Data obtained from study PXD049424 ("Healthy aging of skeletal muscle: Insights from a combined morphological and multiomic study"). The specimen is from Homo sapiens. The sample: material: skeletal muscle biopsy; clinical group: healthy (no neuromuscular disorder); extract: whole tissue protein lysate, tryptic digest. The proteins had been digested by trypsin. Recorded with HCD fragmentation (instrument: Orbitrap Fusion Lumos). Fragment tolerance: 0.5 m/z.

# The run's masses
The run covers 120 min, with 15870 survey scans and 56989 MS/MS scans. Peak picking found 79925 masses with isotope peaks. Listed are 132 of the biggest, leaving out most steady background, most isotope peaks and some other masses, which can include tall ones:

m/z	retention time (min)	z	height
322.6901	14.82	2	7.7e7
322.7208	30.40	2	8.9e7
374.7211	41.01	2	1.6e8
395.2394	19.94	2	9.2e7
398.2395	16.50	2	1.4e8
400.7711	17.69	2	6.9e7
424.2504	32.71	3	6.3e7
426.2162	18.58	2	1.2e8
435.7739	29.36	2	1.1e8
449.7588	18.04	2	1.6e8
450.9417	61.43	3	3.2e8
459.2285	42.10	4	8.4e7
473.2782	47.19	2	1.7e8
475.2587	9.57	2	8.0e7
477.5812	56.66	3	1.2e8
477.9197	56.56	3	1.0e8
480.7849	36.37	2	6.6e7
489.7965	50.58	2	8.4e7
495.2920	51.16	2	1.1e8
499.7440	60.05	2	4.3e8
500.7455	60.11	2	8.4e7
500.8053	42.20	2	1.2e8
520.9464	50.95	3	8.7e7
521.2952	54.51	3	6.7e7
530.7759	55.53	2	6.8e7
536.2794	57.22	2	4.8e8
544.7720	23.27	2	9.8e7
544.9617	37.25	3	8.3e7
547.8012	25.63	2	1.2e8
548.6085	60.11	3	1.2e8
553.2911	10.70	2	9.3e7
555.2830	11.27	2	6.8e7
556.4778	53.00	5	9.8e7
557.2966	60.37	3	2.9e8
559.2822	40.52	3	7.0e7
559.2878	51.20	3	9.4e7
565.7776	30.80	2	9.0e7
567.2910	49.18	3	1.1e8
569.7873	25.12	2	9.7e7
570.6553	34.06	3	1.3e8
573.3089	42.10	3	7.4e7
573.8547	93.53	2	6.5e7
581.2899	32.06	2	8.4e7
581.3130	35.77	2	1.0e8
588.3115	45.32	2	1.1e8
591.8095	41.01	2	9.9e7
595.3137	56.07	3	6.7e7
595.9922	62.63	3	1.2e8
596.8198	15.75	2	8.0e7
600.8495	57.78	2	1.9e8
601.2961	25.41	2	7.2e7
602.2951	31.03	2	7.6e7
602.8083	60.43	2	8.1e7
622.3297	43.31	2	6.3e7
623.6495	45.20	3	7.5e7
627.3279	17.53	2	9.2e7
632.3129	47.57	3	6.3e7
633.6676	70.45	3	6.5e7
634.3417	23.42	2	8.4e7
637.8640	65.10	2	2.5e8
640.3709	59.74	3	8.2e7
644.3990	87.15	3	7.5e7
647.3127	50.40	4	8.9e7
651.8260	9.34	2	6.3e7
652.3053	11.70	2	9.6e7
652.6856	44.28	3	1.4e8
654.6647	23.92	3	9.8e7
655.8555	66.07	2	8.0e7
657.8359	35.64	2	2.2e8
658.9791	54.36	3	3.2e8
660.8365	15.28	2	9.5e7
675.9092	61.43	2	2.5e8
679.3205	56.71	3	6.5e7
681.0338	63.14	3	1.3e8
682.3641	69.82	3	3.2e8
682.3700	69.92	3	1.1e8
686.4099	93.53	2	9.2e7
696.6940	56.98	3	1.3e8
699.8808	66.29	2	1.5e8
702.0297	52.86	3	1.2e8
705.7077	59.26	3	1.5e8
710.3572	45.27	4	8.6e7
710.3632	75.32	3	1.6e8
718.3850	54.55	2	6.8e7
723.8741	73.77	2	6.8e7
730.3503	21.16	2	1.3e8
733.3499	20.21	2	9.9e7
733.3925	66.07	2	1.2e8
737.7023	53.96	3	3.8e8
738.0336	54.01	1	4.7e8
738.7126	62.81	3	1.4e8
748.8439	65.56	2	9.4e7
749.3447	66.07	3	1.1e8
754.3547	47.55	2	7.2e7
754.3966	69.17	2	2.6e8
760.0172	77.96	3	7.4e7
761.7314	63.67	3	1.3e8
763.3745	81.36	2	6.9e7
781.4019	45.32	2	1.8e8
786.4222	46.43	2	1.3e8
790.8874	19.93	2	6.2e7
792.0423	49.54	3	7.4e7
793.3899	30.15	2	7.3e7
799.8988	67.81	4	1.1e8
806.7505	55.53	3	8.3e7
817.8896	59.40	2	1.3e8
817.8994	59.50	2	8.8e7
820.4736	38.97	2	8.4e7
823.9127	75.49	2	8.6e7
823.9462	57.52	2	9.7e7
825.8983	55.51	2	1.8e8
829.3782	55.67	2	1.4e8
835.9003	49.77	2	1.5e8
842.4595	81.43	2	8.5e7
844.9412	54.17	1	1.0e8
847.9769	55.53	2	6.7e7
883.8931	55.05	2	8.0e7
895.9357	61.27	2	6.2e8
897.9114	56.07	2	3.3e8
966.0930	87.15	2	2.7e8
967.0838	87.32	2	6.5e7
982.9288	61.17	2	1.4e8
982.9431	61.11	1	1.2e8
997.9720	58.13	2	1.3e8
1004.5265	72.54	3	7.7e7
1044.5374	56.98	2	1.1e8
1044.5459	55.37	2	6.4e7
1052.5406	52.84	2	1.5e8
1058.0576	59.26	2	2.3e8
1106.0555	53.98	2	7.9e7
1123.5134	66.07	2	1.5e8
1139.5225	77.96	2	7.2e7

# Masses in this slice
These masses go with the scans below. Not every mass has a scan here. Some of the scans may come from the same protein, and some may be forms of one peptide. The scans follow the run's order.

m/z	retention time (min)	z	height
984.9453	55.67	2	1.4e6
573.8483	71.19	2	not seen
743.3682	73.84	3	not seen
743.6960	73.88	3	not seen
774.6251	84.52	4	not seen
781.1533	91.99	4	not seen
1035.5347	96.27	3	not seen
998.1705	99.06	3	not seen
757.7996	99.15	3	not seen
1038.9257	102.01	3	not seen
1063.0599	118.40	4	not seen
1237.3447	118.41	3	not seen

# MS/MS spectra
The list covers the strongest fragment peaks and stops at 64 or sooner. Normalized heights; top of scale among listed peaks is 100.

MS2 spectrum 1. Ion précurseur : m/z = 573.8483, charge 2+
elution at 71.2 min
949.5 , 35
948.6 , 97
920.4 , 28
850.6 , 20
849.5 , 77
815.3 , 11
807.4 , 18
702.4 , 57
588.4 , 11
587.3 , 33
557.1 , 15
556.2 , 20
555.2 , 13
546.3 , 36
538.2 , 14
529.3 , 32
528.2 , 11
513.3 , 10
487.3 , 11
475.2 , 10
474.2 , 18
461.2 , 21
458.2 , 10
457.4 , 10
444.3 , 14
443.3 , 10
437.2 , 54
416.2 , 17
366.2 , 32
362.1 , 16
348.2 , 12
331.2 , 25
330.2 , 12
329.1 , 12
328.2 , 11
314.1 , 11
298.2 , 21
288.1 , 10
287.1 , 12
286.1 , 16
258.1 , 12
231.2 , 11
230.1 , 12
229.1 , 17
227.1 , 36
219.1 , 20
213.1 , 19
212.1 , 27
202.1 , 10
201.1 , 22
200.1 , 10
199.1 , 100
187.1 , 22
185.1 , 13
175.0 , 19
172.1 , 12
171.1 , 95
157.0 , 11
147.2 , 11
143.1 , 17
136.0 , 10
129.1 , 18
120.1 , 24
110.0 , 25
Candidate peptides:
* VVVFDISVIR (firm)
Protein: Leucine-rich repeat-containing protein 2 (LRRC2, Q9BYS8)
Fragment matches: b2 at 199.1; y8 at 948.6; a2 at 171.1; y7 at 849.5; y6 at 702.4; y8 isotope at 949.5; y5 at 587.3; imm. F at 120.1; b3 at 298.2; y7 isotope at 850.6; y1 at 175.0; y4 at 474.2; y5 isotope at 588.4

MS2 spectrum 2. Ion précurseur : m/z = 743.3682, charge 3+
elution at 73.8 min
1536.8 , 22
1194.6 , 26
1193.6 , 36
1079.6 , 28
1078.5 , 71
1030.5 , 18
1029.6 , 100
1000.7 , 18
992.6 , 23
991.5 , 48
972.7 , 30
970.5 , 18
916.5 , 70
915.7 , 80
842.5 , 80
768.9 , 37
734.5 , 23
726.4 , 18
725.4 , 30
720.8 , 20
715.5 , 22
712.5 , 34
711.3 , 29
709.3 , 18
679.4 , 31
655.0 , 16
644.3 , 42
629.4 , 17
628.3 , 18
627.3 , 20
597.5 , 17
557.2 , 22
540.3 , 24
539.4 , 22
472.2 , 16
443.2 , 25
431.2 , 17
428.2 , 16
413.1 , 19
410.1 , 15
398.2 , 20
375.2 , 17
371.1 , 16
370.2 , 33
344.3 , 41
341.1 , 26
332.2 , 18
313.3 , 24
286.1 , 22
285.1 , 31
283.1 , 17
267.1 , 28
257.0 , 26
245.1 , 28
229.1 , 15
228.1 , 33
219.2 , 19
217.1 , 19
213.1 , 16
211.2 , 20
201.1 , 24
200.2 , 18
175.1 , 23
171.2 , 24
Candidate peptides:
* GIGGIFFDDLDSPSKEEVFR (firm)
Protein: Oxygen-dependent coproporphyrinogen-III oxidase, mitochondrial (CPOX, P36551)
Fragment matches: y18++ at 1029.6; y15++ at 915.7; y14++ at 842.5; y9 at 1078.5; y8 at 991.5; y13++ at 768.9; y10 at 1193.6; b3 at 228.1; b4 at 285.1; y5 at 679.4; y16++ at 972.7; y12++ or b14++ at 711.3; y9 isotope at 1079.6; b4-H2O at 267.1; y10 isotope at 1194.6; b2 at 171.2; y1 at 175.1; y8 isotope at 992.6; y13 at 1536.8; y3++ at 211.2; b5 at 398.2; y10++ at 597.5

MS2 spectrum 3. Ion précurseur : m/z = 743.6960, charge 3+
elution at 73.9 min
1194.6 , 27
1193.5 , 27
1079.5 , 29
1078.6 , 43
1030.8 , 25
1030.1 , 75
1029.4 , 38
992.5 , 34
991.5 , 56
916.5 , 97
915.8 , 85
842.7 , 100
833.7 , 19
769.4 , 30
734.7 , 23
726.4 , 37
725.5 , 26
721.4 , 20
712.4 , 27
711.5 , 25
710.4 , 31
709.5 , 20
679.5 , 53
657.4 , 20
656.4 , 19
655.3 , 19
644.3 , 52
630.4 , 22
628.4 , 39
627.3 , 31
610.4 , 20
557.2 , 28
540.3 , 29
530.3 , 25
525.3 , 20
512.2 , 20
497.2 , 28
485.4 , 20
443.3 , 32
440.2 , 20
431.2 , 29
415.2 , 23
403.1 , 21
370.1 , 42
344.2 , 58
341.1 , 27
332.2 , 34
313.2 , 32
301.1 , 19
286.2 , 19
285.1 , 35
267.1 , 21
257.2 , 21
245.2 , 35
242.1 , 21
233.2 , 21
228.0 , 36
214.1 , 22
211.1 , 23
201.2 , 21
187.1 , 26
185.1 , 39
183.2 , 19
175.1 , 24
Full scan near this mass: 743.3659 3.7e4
Candidate peptides: no peptide assigned

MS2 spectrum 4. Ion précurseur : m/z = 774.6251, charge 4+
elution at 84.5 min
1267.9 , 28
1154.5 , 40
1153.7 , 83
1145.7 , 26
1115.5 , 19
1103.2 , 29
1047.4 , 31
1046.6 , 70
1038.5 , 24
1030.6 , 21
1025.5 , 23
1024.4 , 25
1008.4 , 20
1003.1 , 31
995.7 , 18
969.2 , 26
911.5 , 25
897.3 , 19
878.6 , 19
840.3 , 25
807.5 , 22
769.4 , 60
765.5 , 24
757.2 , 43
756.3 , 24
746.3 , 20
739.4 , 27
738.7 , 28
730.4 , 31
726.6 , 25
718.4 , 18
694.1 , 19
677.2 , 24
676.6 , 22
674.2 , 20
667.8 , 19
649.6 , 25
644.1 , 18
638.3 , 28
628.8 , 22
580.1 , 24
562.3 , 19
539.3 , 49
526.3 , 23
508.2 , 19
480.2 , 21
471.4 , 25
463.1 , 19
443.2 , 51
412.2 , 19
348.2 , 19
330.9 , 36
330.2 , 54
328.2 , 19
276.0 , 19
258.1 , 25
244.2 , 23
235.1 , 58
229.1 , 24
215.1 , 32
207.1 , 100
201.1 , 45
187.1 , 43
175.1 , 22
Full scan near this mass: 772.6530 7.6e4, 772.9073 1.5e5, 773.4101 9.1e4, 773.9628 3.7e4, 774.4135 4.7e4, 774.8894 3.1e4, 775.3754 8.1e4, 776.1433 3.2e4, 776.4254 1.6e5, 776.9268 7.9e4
Candidate peptides:
* AYLDVDITLSSEAFHNYMNAAMVHINR (firm)
Protein: Isoform 3 of Reticulon-3 (RTN3, O95197-3) (or a close relative)
Fragment matches: a2 at 207.1; y20++ at 1153.7; y18++ at 1046.6; y6 at 769.4; b2 at 235.1; b3-H2O at 330.2; y4 at 539.3; y17++ at 1003.1; y19++ at 1103.2; y5 at 638.3; y22++ at 1267.9; y7 at 840.3; y8 at 911.5; b6 at 677.2; y1 at 175.1; y23+++ at 878.6; b5 at 562.3; b4 at 463.1; b3 at 348.2

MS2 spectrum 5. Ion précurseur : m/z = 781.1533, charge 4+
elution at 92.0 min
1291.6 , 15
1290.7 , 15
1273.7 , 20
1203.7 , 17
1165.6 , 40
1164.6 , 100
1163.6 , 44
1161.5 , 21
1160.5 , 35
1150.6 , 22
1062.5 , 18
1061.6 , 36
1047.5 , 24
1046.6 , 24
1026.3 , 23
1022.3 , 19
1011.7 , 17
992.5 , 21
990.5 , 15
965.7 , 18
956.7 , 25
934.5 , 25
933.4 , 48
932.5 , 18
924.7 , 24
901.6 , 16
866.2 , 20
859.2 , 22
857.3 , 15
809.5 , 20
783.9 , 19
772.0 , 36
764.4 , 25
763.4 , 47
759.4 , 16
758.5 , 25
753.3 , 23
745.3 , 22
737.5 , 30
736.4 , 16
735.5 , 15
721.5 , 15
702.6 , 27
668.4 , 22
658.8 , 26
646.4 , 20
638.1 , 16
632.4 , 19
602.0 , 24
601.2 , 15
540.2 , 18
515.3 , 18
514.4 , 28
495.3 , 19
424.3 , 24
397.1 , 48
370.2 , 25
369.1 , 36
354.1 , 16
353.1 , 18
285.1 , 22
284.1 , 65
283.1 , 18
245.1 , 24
Candidate peptides:
* KVLETVFDEVIMVDVLDSGDSAHLTLM[Oxidation]K isolated at M+1 (good)
Protein: Glycogenin-1 (GYG1, P46976)
Fragment matches: b9 at 1061.6; b10 at 1160.5; y6 at 758.5; y17++ at 924.7; y16++ at 859.2; b10 isotope at 1161.5; b11 at 1273.7; y15++ at 809.5; b8 at 932.5; y15+++ at 540.2; b9 isotope at 1062.5; y12 isotope at 1291.6; y12 at 1290.7

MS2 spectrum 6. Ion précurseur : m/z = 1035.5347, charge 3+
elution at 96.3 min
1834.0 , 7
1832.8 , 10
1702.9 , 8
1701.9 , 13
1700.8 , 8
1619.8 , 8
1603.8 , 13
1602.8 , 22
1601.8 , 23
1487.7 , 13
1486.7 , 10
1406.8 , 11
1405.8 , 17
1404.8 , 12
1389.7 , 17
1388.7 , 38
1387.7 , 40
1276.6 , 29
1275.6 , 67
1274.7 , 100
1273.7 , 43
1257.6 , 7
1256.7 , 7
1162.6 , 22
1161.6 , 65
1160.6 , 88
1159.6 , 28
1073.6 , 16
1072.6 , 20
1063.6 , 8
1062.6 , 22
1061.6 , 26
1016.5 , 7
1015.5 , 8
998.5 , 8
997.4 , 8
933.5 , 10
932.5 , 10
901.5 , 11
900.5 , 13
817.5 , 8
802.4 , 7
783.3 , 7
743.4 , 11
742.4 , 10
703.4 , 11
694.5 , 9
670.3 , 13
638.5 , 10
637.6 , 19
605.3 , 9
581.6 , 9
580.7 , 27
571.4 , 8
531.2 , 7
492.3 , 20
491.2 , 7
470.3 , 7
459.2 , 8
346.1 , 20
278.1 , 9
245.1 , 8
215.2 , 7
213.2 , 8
Candidate peptides:
* KVLETVFDEVIMVDVLDSGDSAHLTLMK (firm)
Protein: Glycogenin-1 (GYG1, P46976)
Fragment matches: y12 at 1274.7; b10 at 1160.6; y12 isotope at 1275.6; b10 isotope at 1161.6; b11 at 1273.7; y13 at 1387.7; y13 isotope at 1388.7; y11 at 1159.6; b10++ or y11++ at 580.7; b9 at 1061.6; y15 at 1601.8; y15 isotope at 1602.8; b9 isotope at 1062.6; y4 at 492.3; y10 at 1072.6; b11++ or y12++ at 637.6; y10 isotope at 1073.6; y8 at 900.5; b6 at 670.3; b12 at 1404.8; b12++ at 703.4; b8 at 932.5; y6 at 742.4; y14 at 1486.7; y2 at 278.1; y13++ at 694.5; y5 at 605.3; y9 at 1015.5; y16 at 1700.8; y9-H2O at 997.4; b7 at 817.5; b5 at 571.4; y12-NH3 at 1257.6; b9++ at 531.2; b4 at 470.3

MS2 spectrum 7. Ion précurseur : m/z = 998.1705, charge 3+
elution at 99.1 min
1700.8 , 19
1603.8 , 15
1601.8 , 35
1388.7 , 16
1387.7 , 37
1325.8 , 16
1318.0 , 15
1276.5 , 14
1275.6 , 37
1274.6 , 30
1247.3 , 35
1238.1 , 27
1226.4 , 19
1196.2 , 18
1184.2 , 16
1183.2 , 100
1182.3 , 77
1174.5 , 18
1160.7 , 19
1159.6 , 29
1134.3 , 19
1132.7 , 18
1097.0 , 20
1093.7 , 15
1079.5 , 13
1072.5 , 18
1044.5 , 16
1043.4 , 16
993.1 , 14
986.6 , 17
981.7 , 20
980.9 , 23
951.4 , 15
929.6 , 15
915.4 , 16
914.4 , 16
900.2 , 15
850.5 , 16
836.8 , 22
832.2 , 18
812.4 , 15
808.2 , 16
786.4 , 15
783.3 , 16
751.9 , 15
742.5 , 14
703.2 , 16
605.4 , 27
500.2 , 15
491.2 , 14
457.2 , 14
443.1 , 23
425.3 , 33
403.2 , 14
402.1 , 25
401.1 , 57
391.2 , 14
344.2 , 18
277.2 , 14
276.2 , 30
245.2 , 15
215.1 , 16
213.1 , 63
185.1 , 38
Relative to scan 6, this peptide measures about 112.09 Da lighter. Recurring here: that scan's y5, y6, y10, y11, y12, y13, y15 and y16.
Candidate peptides:
* VLETVFDEVIM[Oxidation]VDVLDSGDSAHLTLMK (firm)
Protein: Glycogenin-1 (GYG1, P46976)
Fragment matches: b2 at 213.1; a2 at 185.1; y23++ at 1275.6; y13 at 1387.7; y15 at 1601.8; b4-H2O at 425.3; y12 at 1274.6; y11 at 1159.6; y5 at 605.4; b4 at 443.1; y11 isotope at 1160.7; y22++ at 1226.4; y16 at 1700.8; y10 at 1072.5; y13 isotope at 1388.7; b7-H2O at 786.4; y3 at 391.2; y6 at 742.5

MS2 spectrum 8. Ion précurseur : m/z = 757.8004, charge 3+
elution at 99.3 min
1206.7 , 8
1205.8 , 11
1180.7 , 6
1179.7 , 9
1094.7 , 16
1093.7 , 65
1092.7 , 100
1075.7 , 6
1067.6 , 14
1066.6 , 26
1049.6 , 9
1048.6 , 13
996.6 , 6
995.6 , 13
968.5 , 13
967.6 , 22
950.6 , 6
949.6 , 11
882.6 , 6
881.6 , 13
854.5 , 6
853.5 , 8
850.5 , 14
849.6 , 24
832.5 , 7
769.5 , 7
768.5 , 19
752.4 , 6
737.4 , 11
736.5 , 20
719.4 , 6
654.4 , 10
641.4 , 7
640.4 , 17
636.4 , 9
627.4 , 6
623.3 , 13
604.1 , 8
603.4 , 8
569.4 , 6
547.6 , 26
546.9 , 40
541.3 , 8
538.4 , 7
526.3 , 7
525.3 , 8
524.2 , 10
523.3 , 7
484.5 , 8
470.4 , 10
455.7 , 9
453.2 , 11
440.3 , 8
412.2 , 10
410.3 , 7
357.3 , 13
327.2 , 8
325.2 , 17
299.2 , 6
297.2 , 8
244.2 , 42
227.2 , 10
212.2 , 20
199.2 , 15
Candidate peptides:
* LLGGVTIAQGGVLPNIQAVLLPK (firm)
Protein: Histone H2AX (H2AX, P16104) (or a close relative)
Fragment matches: y10 at 1092.7; y10 isotope at 1093.7; y2 at 244.2; y10++ at 546.9; b12 at 1066.6; b11 at 967.6; y7 at 768.5; y6 at 640.4; a2 at 199.2; b12 isotope at 1067.6; y6-NH3 at 623.3; b12-H2O at 1048.6; y8 at 881.6; y9 at 995.6; b11 isotope at 968.5; y3 at 357.3; y11 at 1205.8; y4-NH3 at 453.2; b7 at 654.4; b2 at 227.2; y4 at 470.4; b7-H2O at 636.4; b10++ at 455.7; b13 at 1179.7; b12-H2O isotope at 1049.6; y11 isotope at 1206.7; b9 at 853.5; b5 at 440.3; y11++ at 603.4; b11++ at 484.5; b6 at 541.3; y7 isotope at 769.5; y6 isotope at 641.4; b6-H2O at 523.3; y9 isotope at 996.6; b16++ at 752.4; y5 at 569.4; b13 isotope at 1180.7; y10-NH3 at 1075.7

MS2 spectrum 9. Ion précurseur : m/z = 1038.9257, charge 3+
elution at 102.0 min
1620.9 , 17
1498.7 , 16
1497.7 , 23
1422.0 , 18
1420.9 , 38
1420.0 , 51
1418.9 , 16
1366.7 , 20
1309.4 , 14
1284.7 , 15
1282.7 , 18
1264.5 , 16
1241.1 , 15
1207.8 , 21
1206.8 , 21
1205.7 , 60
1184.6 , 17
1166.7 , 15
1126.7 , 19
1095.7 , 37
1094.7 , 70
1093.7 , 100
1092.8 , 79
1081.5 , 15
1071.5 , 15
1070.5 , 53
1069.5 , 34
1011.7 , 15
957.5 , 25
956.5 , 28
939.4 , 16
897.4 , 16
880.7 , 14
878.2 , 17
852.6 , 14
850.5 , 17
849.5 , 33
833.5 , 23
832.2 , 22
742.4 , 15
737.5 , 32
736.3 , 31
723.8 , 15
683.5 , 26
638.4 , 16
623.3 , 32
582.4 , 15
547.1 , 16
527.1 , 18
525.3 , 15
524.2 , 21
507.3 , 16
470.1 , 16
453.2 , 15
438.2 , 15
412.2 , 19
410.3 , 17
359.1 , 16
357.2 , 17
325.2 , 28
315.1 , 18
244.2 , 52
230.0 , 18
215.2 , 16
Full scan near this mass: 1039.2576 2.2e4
Candidate peptides:
* NDEELNKLLGGVTIAQGGVLPNIQAVLLPK isolated at M+1 (good)
Protein: Histone H2AX (H2AX, P16104) (or a close relative)
Fragment matches: y10 at 1092.8; y11 at 1205.7; y2 at 244.2; b9 at 1069.5; b8 at 956.5; y11 isotope at 1206.8; b13-NH3 at 1366.7; b10 at 1126.7; b12 at 1282.7; b2 at 230.0; y3 at 357.2; b8-NH3 at 939.4; b3 at 359.1; y10++ at 547.1; y4 or b4-H2O at 470.1; y14 at 1418.9; b20++ at 1011.7

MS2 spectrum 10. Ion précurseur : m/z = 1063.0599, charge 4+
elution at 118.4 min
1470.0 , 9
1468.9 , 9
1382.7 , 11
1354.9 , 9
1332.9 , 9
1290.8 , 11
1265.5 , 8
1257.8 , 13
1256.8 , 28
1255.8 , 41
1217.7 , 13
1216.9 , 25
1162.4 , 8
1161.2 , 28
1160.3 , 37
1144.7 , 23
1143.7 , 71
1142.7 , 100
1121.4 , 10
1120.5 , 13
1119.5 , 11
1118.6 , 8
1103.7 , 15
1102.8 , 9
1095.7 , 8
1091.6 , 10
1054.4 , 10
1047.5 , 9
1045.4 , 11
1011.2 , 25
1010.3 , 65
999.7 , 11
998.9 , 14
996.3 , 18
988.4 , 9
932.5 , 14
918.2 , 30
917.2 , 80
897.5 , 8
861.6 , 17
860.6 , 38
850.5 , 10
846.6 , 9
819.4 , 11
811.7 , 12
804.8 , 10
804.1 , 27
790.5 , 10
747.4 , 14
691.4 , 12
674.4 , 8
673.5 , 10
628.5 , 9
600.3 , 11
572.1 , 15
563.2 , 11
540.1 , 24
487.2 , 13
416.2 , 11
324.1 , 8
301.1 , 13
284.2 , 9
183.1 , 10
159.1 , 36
Candidate peptides:
* SEAHDPNMTHPEFLILWWNIFTTNVLPLLQQFGLVK (firm)
Protein: Glycogenin-1 (GYG1, P46976)
Fragment matches: y10 at 1142.7; b16++ at 917.2; y10 isotope at 1143.7; b17++ at 1010.3; y11 at 1255.8; b15++ or b21+++ at 860.6; b19++ at 1160.3; imm. W at 159.1; y11 isotope at 1256.8; b14++ at 804.1; b20++ at 1216.9; b5 at 540.1; y10++ at 572.1; b13++ at 747.4; y8 at 932.5; b10 at 1120.5; y6 at 691.4; b20+++ at 811.7; y4 at 416.2; y5 at 563.2; y7 at 819.4; b10 isotope at 1121.4; y12 at 1354.9; y13 isotope at 1470.0; y11++ at 628.5; y13 at 1468.9

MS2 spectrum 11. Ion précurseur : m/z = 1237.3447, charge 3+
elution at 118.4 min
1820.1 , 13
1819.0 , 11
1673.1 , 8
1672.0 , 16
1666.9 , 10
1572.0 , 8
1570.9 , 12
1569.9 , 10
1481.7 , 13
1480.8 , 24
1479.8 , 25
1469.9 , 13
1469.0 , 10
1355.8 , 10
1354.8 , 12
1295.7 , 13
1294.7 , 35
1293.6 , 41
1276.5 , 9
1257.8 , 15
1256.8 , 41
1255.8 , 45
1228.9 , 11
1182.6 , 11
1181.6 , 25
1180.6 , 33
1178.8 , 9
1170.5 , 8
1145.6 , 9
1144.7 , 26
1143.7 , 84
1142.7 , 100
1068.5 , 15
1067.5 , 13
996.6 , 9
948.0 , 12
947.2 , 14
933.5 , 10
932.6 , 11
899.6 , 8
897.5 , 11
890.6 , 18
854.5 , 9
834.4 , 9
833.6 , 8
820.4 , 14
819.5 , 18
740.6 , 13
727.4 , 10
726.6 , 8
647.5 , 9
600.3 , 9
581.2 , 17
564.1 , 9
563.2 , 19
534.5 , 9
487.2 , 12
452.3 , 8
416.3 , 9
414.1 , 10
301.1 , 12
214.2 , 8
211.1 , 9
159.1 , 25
Relative to scan 10, the neutral mass is about 539.20 Da lighter. The peaks in common include that scan's y4, y7, y8, y10, y11, y12 and y13. Shifted by that mass, divided by the ion's charge: that scan's b10 to 581.2 (b5 here), b14++ to 534.5 (b9++ here), b16++ to 647.5 (b11++ here), b17++ to 740.6 (b12++ here), b19++ to 890.6 (b14++ here).
Candidate peptides:
* PNMTHPEFLILWWNIFTTNVLPLLQQFGLVK (good)
Protein: Glycogenin-1 (GYG1, P46976)
Fragment matches: y10 at 1142.7; y10 isotope at 1143.7; y11 at 1255.8; y11 isotope at 1256.8; b11 at 1293.6; b11 isotope at 1294.7; b10 at 1180.6; imm. W at 159.1; b10 isotope at 1181.6; b12 at 1479.8; b12 isotope at 1480.8; b5-H2O or y5 at 563.2; b14++ at 890.6; y7 at 819.5; b5 at 581.2; b15++ at 947.2; b9 at 1067.5; b12++ at 740.6; y12 at 1354.8; y14 isotope at 1570.9; y8 at 932.6; y13 at 1469.0; y14 at 1569.9; y12 isotope at 1355.8; b11++ at 647.5; b9++ at 534.5; y4 at 416.3; b19++ at 1178.8; b13++ at 833.6

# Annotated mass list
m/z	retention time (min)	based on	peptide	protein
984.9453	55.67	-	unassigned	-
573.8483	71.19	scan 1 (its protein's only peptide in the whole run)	VVVFDISVIR	LRRC2 (rests on one peptide)
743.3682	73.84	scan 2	GIGGIFFDDLDSPSKEEVFR	CPOX
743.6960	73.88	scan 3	unassigned	-
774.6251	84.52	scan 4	AYLDVDITLSSEAFHNYMNAAMVHINR	RTN3 (or a close relative)
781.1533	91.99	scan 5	KVLETVFDEVIMVDVLDSGDSAHLTLM[Oxidation]K isolated at M+1	GYG1
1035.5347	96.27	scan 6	KVLETVFDEVIMVDVLDSGDSAHLTLMK	GYG1
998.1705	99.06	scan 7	VLETVFDEVIM[Oxidation]VDVLDSGDSAHLTLMK	GYG1
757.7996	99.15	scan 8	LLGGVTIAQGGVLPNIQAVLLPK	H2AX (or a close relative)
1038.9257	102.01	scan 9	NDEELNKLLGGVTIAQGGVLPNIQAVLLPK isolated at M+1	H2AX (or a close relative)
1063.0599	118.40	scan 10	SEAHDPNMTHPEFLILWWNIFTTNVLPLLQQFGLVK	GYG1
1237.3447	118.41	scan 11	PNMTHPEFLILWWNIFTTNVLPLLQQFGLVK	GYG1

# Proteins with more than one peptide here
- Scans 5, 6, 7, 10 and 11: 4 peptides of Glycogenin-1 (GYG1, P46976). These scans cover residues 49-76 and 233-268 of its 350 residues.
- Scans 8 and 9: 2 peptides of Histone H2AX (H2AX, P16104). These scans cover residues 90-119 of its 143 residues. Each could also come from a close relative.